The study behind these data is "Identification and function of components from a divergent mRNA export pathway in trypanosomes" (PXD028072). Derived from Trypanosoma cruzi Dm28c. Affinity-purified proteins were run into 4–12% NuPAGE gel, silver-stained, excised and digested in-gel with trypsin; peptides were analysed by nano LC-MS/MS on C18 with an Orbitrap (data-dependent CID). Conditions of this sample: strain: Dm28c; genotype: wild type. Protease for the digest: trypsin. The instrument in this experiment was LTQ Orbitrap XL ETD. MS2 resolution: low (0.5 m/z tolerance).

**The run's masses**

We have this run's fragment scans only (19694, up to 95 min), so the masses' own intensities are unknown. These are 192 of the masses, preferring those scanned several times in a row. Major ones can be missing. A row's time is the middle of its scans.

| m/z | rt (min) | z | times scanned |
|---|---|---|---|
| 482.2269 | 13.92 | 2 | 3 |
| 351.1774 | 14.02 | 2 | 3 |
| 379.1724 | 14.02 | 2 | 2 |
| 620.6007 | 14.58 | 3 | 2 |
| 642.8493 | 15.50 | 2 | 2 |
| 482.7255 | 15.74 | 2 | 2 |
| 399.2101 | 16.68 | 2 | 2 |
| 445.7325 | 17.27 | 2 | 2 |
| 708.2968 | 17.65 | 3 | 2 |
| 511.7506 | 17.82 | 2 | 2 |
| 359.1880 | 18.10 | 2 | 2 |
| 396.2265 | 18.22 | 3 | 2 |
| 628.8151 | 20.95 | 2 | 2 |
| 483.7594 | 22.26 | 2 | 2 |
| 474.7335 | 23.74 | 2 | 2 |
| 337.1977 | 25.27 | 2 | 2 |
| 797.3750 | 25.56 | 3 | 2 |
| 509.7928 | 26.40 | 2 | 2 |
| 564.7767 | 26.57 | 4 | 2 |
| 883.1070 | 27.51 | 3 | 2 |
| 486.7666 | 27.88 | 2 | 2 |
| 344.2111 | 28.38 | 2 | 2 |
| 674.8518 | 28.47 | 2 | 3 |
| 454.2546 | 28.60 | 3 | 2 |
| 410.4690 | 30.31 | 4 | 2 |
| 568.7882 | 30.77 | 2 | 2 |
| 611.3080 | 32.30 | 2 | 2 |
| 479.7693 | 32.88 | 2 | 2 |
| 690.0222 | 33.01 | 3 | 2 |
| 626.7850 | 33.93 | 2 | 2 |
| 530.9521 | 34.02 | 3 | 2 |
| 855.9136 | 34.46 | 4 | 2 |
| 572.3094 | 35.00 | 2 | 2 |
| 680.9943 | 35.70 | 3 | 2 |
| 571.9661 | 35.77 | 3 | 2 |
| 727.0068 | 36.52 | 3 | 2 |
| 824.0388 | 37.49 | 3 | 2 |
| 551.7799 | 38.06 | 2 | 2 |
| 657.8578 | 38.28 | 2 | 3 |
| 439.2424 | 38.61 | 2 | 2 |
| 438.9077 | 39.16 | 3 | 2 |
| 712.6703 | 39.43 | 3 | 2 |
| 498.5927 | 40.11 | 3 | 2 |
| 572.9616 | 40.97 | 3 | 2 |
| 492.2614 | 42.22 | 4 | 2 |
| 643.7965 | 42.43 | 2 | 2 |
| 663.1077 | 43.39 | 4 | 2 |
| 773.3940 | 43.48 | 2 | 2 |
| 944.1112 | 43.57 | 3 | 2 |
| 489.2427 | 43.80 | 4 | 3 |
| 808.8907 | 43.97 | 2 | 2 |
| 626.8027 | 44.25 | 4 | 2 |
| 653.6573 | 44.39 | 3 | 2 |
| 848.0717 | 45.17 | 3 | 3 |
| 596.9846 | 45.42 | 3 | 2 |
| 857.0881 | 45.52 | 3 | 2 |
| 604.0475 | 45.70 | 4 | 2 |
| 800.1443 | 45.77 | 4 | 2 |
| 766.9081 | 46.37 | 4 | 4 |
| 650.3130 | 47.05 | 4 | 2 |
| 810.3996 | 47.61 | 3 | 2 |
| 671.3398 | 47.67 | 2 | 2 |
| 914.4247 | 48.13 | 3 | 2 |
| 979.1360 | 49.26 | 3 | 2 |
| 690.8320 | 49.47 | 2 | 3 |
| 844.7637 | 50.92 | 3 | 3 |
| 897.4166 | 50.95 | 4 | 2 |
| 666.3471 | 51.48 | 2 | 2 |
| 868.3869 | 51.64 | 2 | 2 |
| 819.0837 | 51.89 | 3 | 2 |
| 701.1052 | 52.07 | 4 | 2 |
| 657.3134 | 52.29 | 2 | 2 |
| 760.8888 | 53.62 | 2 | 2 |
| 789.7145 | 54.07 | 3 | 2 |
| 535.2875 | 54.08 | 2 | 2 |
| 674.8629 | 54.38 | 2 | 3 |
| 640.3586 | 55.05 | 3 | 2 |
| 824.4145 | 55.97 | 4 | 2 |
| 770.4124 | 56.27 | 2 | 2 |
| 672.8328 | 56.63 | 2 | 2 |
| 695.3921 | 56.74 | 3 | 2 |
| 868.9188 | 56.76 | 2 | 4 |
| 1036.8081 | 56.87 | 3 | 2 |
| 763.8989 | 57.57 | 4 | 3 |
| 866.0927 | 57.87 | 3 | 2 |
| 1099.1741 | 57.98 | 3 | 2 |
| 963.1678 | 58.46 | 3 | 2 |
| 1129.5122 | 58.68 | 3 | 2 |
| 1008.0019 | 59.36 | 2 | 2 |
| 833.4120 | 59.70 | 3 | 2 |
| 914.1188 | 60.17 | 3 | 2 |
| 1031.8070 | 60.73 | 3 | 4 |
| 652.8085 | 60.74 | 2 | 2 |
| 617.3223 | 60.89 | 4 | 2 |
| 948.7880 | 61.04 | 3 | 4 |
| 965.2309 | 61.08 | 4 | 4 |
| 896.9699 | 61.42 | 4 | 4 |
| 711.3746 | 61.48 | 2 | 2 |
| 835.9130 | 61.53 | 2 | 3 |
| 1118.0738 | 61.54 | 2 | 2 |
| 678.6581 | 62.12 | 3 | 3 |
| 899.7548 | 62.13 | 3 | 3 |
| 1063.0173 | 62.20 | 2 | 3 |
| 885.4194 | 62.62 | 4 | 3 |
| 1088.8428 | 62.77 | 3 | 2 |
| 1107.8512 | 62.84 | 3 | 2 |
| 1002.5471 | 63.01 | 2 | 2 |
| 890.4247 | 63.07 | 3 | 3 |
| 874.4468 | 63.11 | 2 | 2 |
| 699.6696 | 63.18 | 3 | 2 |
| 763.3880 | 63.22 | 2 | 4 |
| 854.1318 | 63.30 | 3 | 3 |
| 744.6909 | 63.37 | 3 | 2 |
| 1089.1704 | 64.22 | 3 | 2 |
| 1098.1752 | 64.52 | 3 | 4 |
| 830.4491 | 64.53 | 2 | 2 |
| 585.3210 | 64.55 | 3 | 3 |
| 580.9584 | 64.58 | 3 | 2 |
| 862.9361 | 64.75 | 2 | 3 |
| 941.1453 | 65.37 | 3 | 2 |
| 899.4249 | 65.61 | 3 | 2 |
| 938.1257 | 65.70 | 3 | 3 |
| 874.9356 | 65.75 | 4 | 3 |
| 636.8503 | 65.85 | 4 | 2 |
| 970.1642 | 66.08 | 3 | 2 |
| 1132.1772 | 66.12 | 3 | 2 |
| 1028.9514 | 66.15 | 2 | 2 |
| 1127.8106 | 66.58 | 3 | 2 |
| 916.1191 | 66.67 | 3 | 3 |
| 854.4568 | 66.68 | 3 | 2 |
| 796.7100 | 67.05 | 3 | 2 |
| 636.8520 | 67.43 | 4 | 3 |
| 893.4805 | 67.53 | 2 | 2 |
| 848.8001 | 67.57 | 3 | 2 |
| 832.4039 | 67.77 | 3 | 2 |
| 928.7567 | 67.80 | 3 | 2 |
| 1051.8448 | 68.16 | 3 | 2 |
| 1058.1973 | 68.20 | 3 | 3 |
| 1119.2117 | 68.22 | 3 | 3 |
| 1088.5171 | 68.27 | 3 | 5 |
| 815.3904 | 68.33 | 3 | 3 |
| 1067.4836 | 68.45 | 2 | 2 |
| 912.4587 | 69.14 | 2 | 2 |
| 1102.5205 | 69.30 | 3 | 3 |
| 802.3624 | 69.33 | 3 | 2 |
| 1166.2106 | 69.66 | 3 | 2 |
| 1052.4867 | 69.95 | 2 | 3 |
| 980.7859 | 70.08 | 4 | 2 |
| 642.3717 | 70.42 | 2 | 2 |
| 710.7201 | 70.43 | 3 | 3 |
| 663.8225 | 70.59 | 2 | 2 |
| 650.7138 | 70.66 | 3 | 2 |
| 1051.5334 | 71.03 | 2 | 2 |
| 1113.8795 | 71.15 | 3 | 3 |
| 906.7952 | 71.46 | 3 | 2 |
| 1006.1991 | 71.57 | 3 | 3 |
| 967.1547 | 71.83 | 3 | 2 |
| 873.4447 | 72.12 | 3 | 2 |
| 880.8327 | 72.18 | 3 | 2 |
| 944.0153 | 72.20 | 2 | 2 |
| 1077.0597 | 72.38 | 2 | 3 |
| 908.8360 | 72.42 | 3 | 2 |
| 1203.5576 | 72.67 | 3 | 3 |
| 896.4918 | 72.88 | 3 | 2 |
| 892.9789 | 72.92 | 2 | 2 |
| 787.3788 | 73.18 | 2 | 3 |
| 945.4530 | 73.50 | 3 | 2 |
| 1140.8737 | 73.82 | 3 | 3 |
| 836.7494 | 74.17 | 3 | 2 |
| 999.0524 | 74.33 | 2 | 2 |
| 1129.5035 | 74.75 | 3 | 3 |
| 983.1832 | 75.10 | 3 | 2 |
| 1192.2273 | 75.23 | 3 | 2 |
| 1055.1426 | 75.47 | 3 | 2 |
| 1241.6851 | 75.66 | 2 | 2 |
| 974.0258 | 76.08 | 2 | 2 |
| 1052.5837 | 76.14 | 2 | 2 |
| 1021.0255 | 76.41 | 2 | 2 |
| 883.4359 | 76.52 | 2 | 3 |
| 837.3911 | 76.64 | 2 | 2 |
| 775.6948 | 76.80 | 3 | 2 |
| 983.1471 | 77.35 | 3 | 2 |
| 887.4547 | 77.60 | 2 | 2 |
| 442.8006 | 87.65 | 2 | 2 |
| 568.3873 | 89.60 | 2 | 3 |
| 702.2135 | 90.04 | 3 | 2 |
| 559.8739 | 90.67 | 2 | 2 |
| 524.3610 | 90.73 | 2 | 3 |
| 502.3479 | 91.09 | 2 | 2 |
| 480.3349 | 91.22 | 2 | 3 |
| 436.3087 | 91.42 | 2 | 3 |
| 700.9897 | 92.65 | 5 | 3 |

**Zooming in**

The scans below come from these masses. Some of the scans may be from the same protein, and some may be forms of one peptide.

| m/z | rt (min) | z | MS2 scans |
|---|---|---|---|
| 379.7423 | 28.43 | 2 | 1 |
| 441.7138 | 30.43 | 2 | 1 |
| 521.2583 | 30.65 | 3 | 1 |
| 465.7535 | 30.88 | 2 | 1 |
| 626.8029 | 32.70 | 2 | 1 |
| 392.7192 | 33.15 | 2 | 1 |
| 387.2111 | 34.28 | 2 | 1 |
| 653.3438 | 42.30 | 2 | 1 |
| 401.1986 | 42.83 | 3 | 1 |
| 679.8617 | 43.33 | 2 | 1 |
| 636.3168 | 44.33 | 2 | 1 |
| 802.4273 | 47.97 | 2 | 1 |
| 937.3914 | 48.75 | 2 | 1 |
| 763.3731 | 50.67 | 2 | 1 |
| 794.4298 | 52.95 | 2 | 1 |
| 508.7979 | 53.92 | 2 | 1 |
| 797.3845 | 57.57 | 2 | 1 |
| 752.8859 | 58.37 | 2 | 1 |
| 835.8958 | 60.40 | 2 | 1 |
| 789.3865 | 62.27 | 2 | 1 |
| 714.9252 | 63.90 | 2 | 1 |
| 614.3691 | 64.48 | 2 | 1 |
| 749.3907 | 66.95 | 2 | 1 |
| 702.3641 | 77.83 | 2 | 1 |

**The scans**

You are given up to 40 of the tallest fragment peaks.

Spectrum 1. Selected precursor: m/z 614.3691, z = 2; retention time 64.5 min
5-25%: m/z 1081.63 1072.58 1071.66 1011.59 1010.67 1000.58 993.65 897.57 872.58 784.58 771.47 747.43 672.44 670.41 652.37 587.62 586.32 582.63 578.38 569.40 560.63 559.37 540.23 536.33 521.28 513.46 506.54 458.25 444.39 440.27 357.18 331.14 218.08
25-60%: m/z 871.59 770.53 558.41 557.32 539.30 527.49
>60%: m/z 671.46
Proposed peptides:
1. GVAETVINILAK [near certain, 99%]
Source protein: C3H1-type domain-containing protein (C4B63_2g319, A0A2V2W3I5)
Assignments: y2 = 218.08; y3 = 331.14; b4 = 357.18; b5-H2O = 440.27; y4 = 444.39; b5 = 458.25; y10-H2O++ = 527.49; y10++ = 536.33; b6-H2O = 539.30; b6-H2O isotope = 540.23; b6 = 557.32; y5 = 558.41; y5 isotope = 559.37; b7-H2O = 652.37; b7 = 670.41; y6 = 671.46; y6 isotope = 672.44; y7 = 770.53; y7 isotope = 771.47; b8 = 784.58; y8 = 871.59; y8 isotope = 872.58; b9 = 897.57; b10-NH3 = 993.65; y9 = 1000.58; b10 = 1010.67; b10 isotope = 1011.59; y10 = 1071.66; y10 isotope = 1072.58; b11 = 1081.63

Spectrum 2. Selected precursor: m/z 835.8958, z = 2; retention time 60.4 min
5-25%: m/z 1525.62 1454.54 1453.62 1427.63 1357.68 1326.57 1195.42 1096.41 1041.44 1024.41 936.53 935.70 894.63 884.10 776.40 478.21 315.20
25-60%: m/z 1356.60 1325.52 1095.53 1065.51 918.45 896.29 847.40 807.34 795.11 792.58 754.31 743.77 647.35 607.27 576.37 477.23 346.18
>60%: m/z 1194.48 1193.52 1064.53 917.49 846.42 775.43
Proposed peptides:
1. DQAYEFAAQAVMGAAK [near certain, 99%]
Source protein: Pyrroline-5-carboxylate reductase (TCDM_02525, V5BVR2)
Assignments: b3 = 315.20; y4 = 346.18; y5 = 477.23; b4 = 478.21; y6 = 576.37; b5 = 607.27; y7 = 647.35; b6 = 754.31; y8 = 775.43; y8 isotope = 776.40; b7-H2O = 807.34; y9 = 846.42; y9 isotope = 847.40; b8 = 896.29; y10 = 917.49; y10 isotope = 918.45; b9 = 1024.41; y11 = 1064.53; y11 isotope = 1065.51; b10 = 1095.53; b10 isotope = 1096.41; y12 = 1193.52; b12 = 1325.52; b12 isotope = 1326.57; y13 = 1356.60; y13 isotope = 1357.68; y14 = 1427.63; b14 = 1453.62; b14 isotope = 1454.54

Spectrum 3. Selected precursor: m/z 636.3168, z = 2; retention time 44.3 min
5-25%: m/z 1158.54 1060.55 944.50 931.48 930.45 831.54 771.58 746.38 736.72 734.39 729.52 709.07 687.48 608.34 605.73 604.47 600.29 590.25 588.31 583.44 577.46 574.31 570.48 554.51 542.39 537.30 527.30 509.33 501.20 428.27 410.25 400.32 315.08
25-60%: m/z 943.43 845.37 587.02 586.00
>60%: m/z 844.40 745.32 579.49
Proposed peptides:
1. IGSAVVEDYYR [near certain, 99%]
Source protein: C3H1-type domain-containing protein (C4B63_2g319, A0A2V2W3I5)
Assignments: b5-H2O = 410.25; b5 = 428.27; y3 = 501.20; b6-H2O = 509.33; b6 = 527.30; y9-H2O++ = 542.39; y10++ = 579.49; y5 = 745.32; y5 isotope = 746.38; y6 = 844.40; y6 isotope = 845.37; y7 = 943.43; y7 isotope = 944.50; y10 = 1158.54

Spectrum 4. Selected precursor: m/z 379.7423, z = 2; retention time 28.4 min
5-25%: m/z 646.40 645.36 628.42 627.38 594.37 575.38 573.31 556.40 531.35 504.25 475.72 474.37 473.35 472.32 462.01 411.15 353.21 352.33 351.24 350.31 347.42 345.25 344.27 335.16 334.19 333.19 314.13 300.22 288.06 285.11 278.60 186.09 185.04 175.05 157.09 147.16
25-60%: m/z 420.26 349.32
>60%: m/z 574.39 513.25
Proposed peptides:
1. LATQVVK [near certain, 99%]
Source protein: T-complex protein 1 subunit epsilon (TCDM_04420, V5DHJ5)
Assignments: y1 = 147.16; a2 = 157.09; b2 = 185.04; y3 = 345.25; y4 = 473.35; b5 = 513.25; y5-H2O = 556.40; y5 = 574.39; y5 isotope = 575.38; b6-H2O = 594.37; y6-H2O = 627.38; y6-H2O isotope = 628.42; y6 = 645.36; y6 isotope = 646.40

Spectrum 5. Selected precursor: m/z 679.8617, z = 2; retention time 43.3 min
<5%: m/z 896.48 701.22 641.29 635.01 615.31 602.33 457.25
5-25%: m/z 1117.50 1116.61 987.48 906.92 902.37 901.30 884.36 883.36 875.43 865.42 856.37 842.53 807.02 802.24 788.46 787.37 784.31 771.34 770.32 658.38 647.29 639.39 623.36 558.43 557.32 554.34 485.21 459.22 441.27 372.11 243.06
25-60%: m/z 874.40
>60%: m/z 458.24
Proposed peptides:
1. IEEISETVPVSR [near certain, 99%]
Source protein: T-complex protein 1 subunit epsilon (TCDM_04420, V5DHJ5)
Assignments: b2 = 243.06; b3 = 372.11; y4-NH3 = 441.27; a4 = 457.25; y4 = 458.24; y4 isotope = 459.22; b4 = 485.21; b5-H2O = 554.34; y5 = 557.32; y5 isotope = 558.43; y11++ = 623.36; y6-NH3 = 641.29; y6 = 658.38; b6 = 701.22; y7-NH3 = 770.32; b7-H2O = 784.31; y7 = 787.37; y7 isotope = 788.46; b7 = 802.24; y8-H2O = 856.37; y8 = 874.40; y8 isotope = 875.43; b8-H2O = 883.36; b8-H2O isotope = 884.36; b8 = 901.30; b8 isotope = 902.37; y9 = 987.48; y10 = 1116.61; y10 isotope = 1117.50

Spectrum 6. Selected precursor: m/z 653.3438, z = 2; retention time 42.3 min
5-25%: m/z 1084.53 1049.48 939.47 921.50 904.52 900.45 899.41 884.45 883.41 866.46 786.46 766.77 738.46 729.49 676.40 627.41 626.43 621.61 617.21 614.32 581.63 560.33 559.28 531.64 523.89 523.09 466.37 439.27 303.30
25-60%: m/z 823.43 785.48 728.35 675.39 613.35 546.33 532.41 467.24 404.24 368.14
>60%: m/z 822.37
Proposed peptides:
1. QQQVFETLQGK [near certain, 99%]
Source protein: T-complex protein 1 subunit epsilon (TCDM_04420, V5DHJ5)
Assignments: b3-NH3 = 368.14; b4-H2O = 466.37; b4-NH3 = 467.24; y5 = 546.33; b5-H2O = 613.35; y6 = 675.39; y6 isotope = 676.40; y7 = 822.37; y7 isotope = 823.43; y8-NH3 = 904.52; y8 = 921.50; y9 = 1049.48; b9-H2O = 1084.53

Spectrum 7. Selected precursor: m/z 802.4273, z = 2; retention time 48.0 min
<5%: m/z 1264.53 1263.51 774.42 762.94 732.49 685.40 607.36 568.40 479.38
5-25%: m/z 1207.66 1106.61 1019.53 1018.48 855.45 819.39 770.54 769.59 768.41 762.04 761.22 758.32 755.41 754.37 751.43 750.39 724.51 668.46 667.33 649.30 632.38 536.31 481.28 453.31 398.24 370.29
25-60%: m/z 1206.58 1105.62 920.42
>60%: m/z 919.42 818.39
Proposed peptides:
1. VGAGLTSVTPNALM[+15.9949]TR [near certain, 99%]
Source protein: Pyrroline-5-carboxylate reductase (TCDM_02525, V5BVR2)
Assignments: a5 = 370.29; b5 = 398.24; b6-H2O = 481.28; y4 = 536.31; b7-H2O = 568.40; y5 = 607.36; b8-H2O = 667.33; b8-H2O isotope = 668.46; b8 = 685.40; y14++ = 724.51; a9 = 758.32; b9-H2O = 768.41; b9-H2O isotope = 769.59; y7 = 818.39; y7 isotope = 819.39; a10 = 855.45; y8 = 919.42; y8 isotope = 920.42; y9 = 1018.48; y9 isotope = 1019.53; y10 = 1105.62; y10 isotope = 1106.61; y11 = 1206.58; y11 isotope = 1207.66

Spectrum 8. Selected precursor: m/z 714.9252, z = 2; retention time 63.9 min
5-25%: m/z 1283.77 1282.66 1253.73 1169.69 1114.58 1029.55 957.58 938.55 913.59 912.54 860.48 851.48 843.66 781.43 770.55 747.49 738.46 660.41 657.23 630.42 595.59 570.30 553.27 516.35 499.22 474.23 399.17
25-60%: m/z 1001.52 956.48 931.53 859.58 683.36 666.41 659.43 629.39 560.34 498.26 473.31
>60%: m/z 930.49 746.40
Proposed peptides:
1. SNILAAISVSNVLK [near certain, 99%]
Source protein: T-complex protein 1 subunit epsilon (TCDM_04420, V5DHJ5)
Assignments: y4 = 473.31; y4 isotope = 474.23; b5 = 499.22; b6-NH3 = 553.27; y5 = 560.34; b6 = 570.30; y6 = 659.43; y6 isotope = 660.41; b7 = 683.36; y7 = 746.40; y7 isotope = 747.49; b8 = 770.55; b9-H2O = 851.48; y8 = 859.58; y8 isotope = 860.48; y9-H2O = 912.54; y9-NH3 = 913.59; y9 = 930.49; y9 isotope = 931.53; b10-H2O = 938.55; b10 = 956.48; b10 isotope = 957.58; y10 = 1001.52; y11 = 1114.58; b12 = 1169.69; b13 = 1282.66

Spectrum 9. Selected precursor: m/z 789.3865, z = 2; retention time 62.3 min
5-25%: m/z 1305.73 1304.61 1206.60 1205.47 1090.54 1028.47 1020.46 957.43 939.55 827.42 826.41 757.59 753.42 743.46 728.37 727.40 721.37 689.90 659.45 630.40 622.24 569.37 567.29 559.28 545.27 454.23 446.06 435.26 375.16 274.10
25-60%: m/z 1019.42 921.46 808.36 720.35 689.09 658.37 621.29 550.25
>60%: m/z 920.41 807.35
Proposed peptides:
1. IC[+57.0215]VDAVLSVADMER [near certain, 99%]
Source protein: T-complex protein 1 subunit epsilon (TCDM_04420, V5DHJ5)
Assignments: b2 = 274.10; y3 = 435.26; y4 = 550.25; b5 = 559.28; y5 = 621.29; y5 isotope = 622.24; a6 = 630.40; b6 = 658.37; b6 isotope = 659.45; y6 = 720.35; y6 isotope = 721.37; a7 = 743.46; b7-H2O = 753.42; y7 = 807.35; y7 isotope = 808.36; y8 = 920.41; y8 isotope = 921.46; b9-H2O = 939.55; b9 = 957.43; y9 = 1019.42; y9 isotope = 1020.46; b10 = 1028.47; y10 = 1090.54; y11 = 1205.47; y11 isotope = 1206.60; y12 = 1304.61; y12 isotope = 1305.73

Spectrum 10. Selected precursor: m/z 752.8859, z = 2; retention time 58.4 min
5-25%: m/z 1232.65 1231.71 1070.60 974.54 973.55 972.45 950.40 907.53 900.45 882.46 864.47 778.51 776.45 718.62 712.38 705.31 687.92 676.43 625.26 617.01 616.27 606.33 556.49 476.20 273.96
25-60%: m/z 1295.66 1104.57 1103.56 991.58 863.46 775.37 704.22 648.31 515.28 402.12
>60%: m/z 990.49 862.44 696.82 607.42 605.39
Proposed peptides:
1. SWQIQSAVEELSK [near certain, 99%]
Source protein: C3H1-type domain-containing protein (C4B63_2g319, A0A2V2W3I5)
Assignments: b2 = 273.96; b3 = 402.12; y4 = 476.20; b4 = 515.28; y5 = 605.39; y5 isotope = 606.33; y11++ = 616.27; b5-H2O = 625.26; y6 = 704.22; y6 isotope = 705.31; b6-H2O = 712.38; y7 = 775.37; y7 isotope = 776.45; y8 = 862.44; y8 isotope = 863.46; b8-H2O = 882.46; b8 = 900.45; y9-H2O = 972.45; y9-NH3 = 973.55; y9-NH3 isotope = 974.54; y9 = 990.49; y9 isotope = 991.58; y10 = 1103.56; y10 isotope = 1104.57; y11 = 1231.71; y11 isotope = 1232.65

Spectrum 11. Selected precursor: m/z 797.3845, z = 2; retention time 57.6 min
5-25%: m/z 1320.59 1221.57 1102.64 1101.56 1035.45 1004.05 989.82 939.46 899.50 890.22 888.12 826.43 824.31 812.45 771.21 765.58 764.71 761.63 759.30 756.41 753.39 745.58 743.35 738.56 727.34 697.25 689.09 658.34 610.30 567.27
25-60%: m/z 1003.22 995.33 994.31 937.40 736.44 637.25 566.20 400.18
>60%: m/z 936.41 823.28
Compared with scan 9, this peptide measures about 16.00 Da heavier. The peaks in common include scan 9's b6. Moved by the same mass: scan 9's y4 to 566.20, y5 to 637.25, y6 to 736.44, y7 to 823.28, y8 to 936.41.
Proposed peptides:
1. IC[+57.0215]VDAVLSVADM[+15.9949]ER [near certain, 99%]
Source protein: T-complex protein 1 subunit epsilon (TCDM_04420, V5DHJ5)
Assignments: y4 = 566.20; y4 isotope = 567.27; y5 = 637.25; b6 = 658.34; y6 = 736.44; a7 = 743.35; b7-H2O = 753.39; y7 = 823.28; y7 isotope = 824.31; y8 = 936.41; y8 isotope = 937.40; b9-H2O = 939.46; y9 = 1035.45; y11 = 1221.57; y12 = 1320.59

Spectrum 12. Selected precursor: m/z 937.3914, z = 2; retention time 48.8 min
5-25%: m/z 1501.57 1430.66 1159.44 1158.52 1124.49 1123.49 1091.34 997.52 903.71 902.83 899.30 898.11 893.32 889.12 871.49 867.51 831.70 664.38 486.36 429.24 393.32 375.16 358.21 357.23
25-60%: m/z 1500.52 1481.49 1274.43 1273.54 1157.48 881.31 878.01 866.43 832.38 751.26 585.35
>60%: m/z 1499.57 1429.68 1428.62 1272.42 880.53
Proposed peptides:
1. NPYAGVDC[+57.0215]MDSGTIDMK [near certain, 99%]
Source protein: T-complex protein 1 subunit epsilon (TCDM_04420, V5DHJ5)
Assignments: b3-H2O = 357.23; b3 = 375.16; y3 = 393.32; b4-NH3 = 429.24; b5-NH3 = 486.36; b6-NH3 = 585.35; y6 = 664.38; y7 = 751.26; y15++ = 831.70; y8 = 866.43; y8 isotope = 867.51; y16-H2O++ = 871.49; y16++ = 880.53; y9 = 997.52; b10 = 1123.49; y10 = 1157.48; y10 isotope = 1158.52; y11 = 1272.42; y11 isotope = 1273.54; y13 = 1428.62; y13 isotope = 1429.68; b14 = 1481.49; y14 = 1499.57; y14 isotope = 1500.52

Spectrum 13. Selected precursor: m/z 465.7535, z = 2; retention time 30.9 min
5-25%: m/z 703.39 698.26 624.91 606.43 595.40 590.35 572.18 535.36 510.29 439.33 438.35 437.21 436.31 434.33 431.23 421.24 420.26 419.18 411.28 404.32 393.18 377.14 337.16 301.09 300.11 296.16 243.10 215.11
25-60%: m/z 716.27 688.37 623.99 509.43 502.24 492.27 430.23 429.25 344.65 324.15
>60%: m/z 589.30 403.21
Proposed peptides:
1. EIVSVNNR [near certain, 99%]
Source protein: C3H1-type domain-containing protein (C4B63_2g319, A0A2V2W3I5)
Assignments: a2 = 215.11; b2 = 243.10; b3-H2O = 324.15; y6++ = 344.65; y3 = 403.21; y3 isotope = 404.32; b4-H2O = 411.28; b4 = 429.25; y4 = 502.24; y5 = 589.30; y5 isotope = 590.35; y6 = 688.37

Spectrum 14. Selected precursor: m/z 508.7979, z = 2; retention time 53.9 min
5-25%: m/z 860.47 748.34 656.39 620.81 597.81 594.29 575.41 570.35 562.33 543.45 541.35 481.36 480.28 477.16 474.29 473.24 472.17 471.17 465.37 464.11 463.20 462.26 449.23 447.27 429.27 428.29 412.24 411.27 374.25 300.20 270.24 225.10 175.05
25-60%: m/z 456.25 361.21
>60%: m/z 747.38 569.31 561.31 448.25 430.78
Proposed peptides:
1. GVIWLSSVR [near certain, 99%]
Source protein: C3H1-type domain-containing protein (C4B63_2g319, A0A2V2W3I5)
Assignments: y1 = 175.05; y4++ = 225.10; b3 = 270.24; y3 = 361.21; y6++ = 374.25; a4 = 428.29; y7++ = 430.78; y4 = 448.25; y4 isotope = 449.23; b4 = 456.25; y8-H2O++ = 471.17; y8++ = 480.28; a5 = 541.35; y5-H2O = 543.45; y5 = 561.31; y5 isotope = 562.33; b5 = 569.31; b5 isotope = 570.35; b6 = 656.39; y6 = 747.38; y6 isotope = 748.34; y7 = 860.47

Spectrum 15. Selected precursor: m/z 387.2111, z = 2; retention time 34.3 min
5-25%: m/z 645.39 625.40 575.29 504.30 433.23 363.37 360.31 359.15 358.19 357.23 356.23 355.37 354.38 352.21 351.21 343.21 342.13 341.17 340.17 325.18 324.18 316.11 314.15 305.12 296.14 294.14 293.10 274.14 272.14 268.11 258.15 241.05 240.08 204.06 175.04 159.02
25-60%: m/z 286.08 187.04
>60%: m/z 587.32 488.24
Proposed peptides:
1. DAVDVVR [very likely, 85%]
Source protein: Pyrroline-5-carboxylate reductase (TCDM_02525, V5BVR2)
Assignments: a2 = 159.02; y1 = 175.04; b2 = 187.04; a3 = 258.15; b3-H2O = 268.11; y2 = 274.14; b3 = 286.08; y5++ = 294.14; y4 = 488.24; y5 = 587.32

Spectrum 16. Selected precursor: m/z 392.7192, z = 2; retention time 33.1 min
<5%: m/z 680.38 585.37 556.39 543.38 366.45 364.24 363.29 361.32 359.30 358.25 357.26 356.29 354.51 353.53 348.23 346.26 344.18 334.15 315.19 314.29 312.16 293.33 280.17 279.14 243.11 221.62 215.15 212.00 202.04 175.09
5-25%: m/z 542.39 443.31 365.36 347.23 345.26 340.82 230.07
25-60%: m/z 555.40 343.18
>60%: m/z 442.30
Proposed peptides:
1. NDLPAVR [very likely, 90%]
Source protein: T-complex protein 1 subunit epsilon (TCDM_04420, V5DHJ5)
Assignments: y1 = 175.09; a2 = 202.04; b2-H2O = 212.00; b2 = 230.07; a3 = 315.19; b3 = 343.18; y3 = 345.26; y4 = 442.30; y4 isotope = 443.31; y5 = 555.40; y5 isotope = 556.39

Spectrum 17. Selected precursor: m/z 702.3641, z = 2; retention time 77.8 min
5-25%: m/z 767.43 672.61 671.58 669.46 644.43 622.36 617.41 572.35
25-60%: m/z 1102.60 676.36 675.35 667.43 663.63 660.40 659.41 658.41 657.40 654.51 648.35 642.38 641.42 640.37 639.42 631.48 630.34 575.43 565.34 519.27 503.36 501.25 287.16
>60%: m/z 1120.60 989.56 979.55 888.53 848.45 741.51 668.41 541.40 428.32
Proposed peptides: unassigned

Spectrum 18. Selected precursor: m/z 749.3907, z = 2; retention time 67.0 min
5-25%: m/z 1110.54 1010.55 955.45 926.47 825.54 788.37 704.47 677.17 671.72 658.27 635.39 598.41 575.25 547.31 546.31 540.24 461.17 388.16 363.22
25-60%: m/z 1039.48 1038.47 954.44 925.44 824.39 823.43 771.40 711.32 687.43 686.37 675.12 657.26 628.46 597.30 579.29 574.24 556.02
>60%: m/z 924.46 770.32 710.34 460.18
Proposed peptides:
1. [-17.0265]-QYIWTILHPSEK [near certain, 99%]
Source protein: C3H1-type domain-containing protein (C4B63_2g319, A0A2V2W3I5)
Assignments: y3 = 363.22; b3 = 388.16; y4 = 460.18; y4 isotope = 461.17; a4 = 546.31; y9++ = 556.02; b4 = 574.24; b4 isotope = 575.25; y5-H2O = 579.29; y5 = 597.30; y5 isotope = 598.41; b5-H2O = 657.26; y6 = 710.34; b6-H2O = 770.32; b6-H2O isotope = 771.40; b6 = 788.37; y7 = 823.43; y7 isotope = 824.39; y8 = 924.46; y8 isotope = 925.44; a8 = 1010.55; b8 = 1038.47; b8 isotope = 1039.48; y9 = 1110.54

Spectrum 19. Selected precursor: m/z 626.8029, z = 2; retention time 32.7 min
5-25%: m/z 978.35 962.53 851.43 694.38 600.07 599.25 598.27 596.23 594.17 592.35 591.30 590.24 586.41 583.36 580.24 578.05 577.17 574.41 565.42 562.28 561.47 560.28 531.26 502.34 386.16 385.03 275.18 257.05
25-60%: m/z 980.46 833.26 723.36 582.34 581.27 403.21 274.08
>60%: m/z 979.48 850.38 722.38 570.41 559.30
Proposed peptides:
1. LC[+57.0215]EQYGVQAGK [near certain, 99%]
Source protein: Pyrroline-5-carboxylate reductase (TCDM_02525, V5BVR2)
Assignments: b2 = 274.08; y3 = 275.18; y4-NH3 or b3-NH3 = 386.16; y4 or b3 = 403.21; y5 = 502.34; b4 = 531.26; y6 = 559.30; y6 isotope = 560.28; y10++ = 570.41; b5 = 694.38; y7 = 722.38; y7 isotope = 723.36; b7-NH3 = 833.26; y8 or b7 = 850.38; b8 = 978.35; y9 = 979.48; y9 isotope = 980.46

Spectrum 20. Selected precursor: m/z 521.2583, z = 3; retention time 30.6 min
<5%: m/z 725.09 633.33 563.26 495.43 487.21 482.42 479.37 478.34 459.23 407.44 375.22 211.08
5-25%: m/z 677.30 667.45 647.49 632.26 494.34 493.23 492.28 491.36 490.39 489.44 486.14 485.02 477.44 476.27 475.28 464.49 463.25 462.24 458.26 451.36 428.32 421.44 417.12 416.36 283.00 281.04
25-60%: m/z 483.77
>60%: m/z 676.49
Proposed peptides:
1. LPPGTQESDEPHVR [toss-up, 60%]
Source protein: C3H1-type domain-containing protein (C4B63_2g319, A0A2V2W3I5), if the peptide is right
Assignments: b2 = 211.08; y12+++ = 451.36; y13+++ = 483.77; y12++ = 676.49; y13++ = 725.09

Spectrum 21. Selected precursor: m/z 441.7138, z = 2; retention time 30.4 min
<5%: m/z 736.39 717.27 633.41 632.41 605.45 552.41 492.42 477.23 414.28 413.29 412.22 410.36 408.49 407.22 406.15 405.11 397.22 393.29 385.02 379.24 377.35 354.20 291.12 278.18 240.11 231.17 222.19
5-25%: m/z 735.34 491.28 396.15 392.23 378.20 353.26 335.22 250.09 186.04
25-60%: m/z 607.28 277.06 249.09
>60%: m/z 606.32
Proposed peptides:
1. FEDISGSK [near certain, 99%]
Source protein: T-complex protein 1 subunit epsilon (TCDM_04420, V5DHJ5)
Assignments: a2 = 249.09; b2 = 277.06; y3 = 291.12; y4 = 378.20; y4 isotope = 379.24; b3 = 392.23; b3 isotope = 393.29; a4 = 477.23; y5 = 491.28; y5 isotope = 492.42; y6 = 606.32; y6 isotope = 607.28; y7-H2O = 717.27; y7 = 735.34

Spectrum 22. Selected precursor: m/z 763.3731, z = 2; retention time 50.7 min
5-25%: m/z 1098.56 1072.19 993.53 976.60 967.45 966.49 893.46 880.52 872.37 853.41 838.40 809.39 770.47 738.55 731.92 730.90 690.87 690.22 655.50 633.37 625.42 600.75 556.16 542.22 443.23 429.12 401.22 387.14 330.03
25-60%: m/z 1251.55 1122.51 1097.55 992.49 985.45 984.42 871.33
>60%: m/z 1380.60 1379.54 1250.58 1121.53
Proposed peptides:
1. VDDVILTHVEEEQ [near certain, 99%]
Source protein: T-complex protein 1 subunit epsilon (TCDM_04420, V5DHJ5)
Assignments: b3 = 330.03; y3-H2O = 387.14; a4 = 401.22; b4 = 429.12; b5 = 542.22; y5 = 633.37; y6 = 770.47; y7-H2O = 853.41; y7 = 871.33; y7 isotope = 872.37; b8 = 893.46; y8-H2O = 966.49; y8 = 984.42; y8 isotope = 985.45; b9 = 992.49; b9 isotope = 993.53; y9 = 1097.55; y9 isotope = 1098.56; b10 = 1121.53; b10 isotope = 1122.51; b11 = 1250.58; b11 isotope = 1251.55; b12 = 1379.54; b12 isotope = 1380.60

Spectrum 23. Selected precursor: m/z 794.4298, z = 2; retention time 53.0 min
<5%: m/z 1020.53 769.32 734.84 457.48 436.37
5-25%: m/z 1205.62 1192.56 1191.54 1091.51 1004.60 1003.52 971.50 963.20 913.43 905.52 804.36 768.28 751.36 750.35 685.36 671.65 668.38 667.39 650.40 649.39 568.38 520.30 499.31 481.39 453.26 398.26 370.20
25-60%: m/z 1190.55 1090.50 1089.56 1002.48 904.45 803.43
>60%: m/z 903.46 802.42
Relative to scan 7, the neutral mass is about 15.99 Da lighter. Recurring here: that scan's b5 and b8. Shifted by that mass: scan 7's y4 to 520.30, y7 to 802.42, y8 to 903.46, y9 to 1002.48, y10 to 1089.56.
Proposed peptides:
1. VGAGLTSVTPNALMTR [very likely, 90%]
Source protein: Pyrroline-5-carboxylate reductase (TCDM_02525, V5BVR2)
Assignments: a5 = 370.20; b5 = 398.26; b6-H2O = 481.39; b6 = 499.31; y4 = 520.30; b7-H2O = 568.38; b8-H2O = 667.39; b8 = 685.36; b9-H2O = 768.28; b9-H2O isotope = 769.32; y7 = 802.42; y7 isotope = 803.43; y8 = 903.46; y8 isotope = 904.45; y9 = 1002.48; y9 isotope = 1003.52; y10 = 1089.56; y10 isotope = 1090.50; y11 = 1190.55; y11 isotope = 1191.54

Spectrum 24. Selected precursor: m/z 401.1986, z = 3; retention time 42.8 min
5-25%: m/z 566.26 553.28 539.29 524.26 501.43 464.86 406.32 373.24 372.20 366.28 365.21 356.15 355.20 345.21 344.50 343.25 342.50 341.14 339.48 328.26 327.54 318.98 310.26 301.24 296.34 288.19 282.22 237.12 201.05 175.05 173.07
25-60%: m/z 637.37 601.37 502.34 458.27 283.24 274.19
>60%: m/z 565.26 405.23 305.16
Proposed peptides:
1. SLHDALC[+57.0215]MVR [near certain, 99%]
Source protein: T-complex protein 1 subunit epsilon (TCDM_04420, V5DHJ5)
Assignments: y1 = 175.05; b2 = 201.05; y2 = 274.19; y4++ = 283.24; a3 or b6-H2O++ = 310.26; y3 = 405.23; y3 isotope = 406.32; b8++ = 464.86; y8++ = 501.43; b5 = 524.26; y4 = 565.26; y4 isotope = 566.26; b6 = 637.37

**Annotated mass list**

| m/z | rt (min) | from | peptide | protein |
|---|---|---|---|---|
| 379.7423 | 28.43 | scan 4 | LATQVVK | T-complex protein 1 subunit epsilon (V5DHJ5) |
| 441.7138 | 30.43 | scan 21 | FEDISGSK | T-complex protein 1 subunit epsilon (V5DHJ5) |
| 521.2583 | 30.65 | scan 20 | LPPGTQESDEPHVR (uncertain) | C3H1-type domain-containing protein (A0A2V2W3I5), if the peptide is right |
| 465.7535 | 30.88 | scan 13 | EIVSVNNR | C3H1-type domain-containing protein (A0A2V2W3I5) |
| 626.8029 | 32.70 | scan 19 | LC[+57.0215]EQYGVQAGK | Pyrroline-5-carboxylate reductase (V5BVR2) |
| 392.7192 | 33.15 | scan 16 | NDLPAVR | T-complex protein 1 subunit epsilon (V5DHJ5) |
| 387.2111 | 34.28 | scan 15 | DAVDVVR | Pyrroline-5-carboxylate reductase (V5BVR2) |
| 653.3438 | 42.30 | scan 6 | QQQVFETLQGK | T-complex protein 1 subunit epsilon (V5DHJ5) |
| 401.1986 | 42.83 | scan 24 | SLHDALC[+57.0215]MVR | T-complex protein 1 subunit epsilon (V5DHJ5) |
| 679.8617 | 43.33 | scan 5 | IEEISETVPVSR | T-complex protein 1 subunit epsilon (V5DHJ5) |
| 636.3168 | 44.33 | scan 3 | IGSAVVEDYYR | C3H1-type domain-containing protein (A0A2V2W3I5) |
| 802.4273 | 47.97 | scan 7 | VGAGLTSVTPNALM[+15.9949]TR | Pyrroline-5-carboxylate reductase (V5BVR2) |
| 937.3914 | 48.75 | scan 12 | NPYAGVDC[+57.0215]MDSGTIDMK | T-complex protein 1 subunit epsilon (V5DHJ5) |
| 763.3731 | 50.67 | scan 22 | VDDVILTHVEEEQ | T-complex protein 1 subunit epsilon (V5DHJ5) |
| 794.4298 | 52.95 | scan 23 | VGAGLTSVTPNALMTR | Pyrroline-5-carboxylate reductase (V5BVR2) |
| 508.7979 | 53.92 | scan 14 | GVIWLSSVR | C3H1-type domain-containing protein (A0A2V2W3I5) |
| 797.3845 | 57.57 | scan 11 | IC[+57.0215]VDAVLSVADM[+15.9949]ER | T-complex protein 1 subunit epsilon (V5DHJ5) |
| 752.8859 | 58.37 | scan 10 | SWQIQSAVEELSK | C3H1-type domain-containing protein (A0A2V2W3I5) |
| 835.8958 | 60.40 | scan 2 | DQAYEFAAQAVMGAAK | Pyrroline-5-carboxylate reductase (V5BVR2) |
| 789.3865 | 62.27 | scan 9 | IC[+57.0215]VDAVLSVADMER | T-complex protein 1 subunit epsilon (V5DHJ5) |
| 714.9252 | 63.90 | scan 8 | SNILAAISVSNVLK | T-complex protein 1 subunit epsilon (V5DHJ5) |
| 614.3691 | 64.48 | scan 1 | GVAETVINILAK | C3H1-type domain-containing protein (A0A2V2W3I5) |
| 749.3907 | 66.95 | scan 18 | [-17.0265]-QYIWTILHPSEK | C3H1-type domain-containing protein (A0A2V2W3I5) |
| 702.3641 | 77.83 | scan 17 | no label | - |

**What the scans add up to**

- Scans 1, 3, 10, 13, 14 and 18: 6 peptides of C3H1-type domain-containing protein (C4B63_2g319, A0A2V2W3I5). These scans cover residues 709-720, 743-762, 833-854 and 888-898 of its 1029 residues. Scan 20 may belong here too.
- Scans 2, 7, 15, 19 and 23: 4 peptides of Pyrroline-5-carboxylate reductase (TCDM_02525, V5BVR2). These scans cover residues 43-60, 124-139 and 196-211 of its 269 residues.
- Scans 4, 5, 6, 8, 9, 11, 12, 16, 21, 22 and 24: 10 peptides of T-complex protein 1 subunit epsilon (TCDM_04420, V5DHJ5). These scans cover residues 32-45, 144-155, 184-197, 313-319, 341-348, 397-406, 482-509, 515-521 and 526-538 of its 538 residues.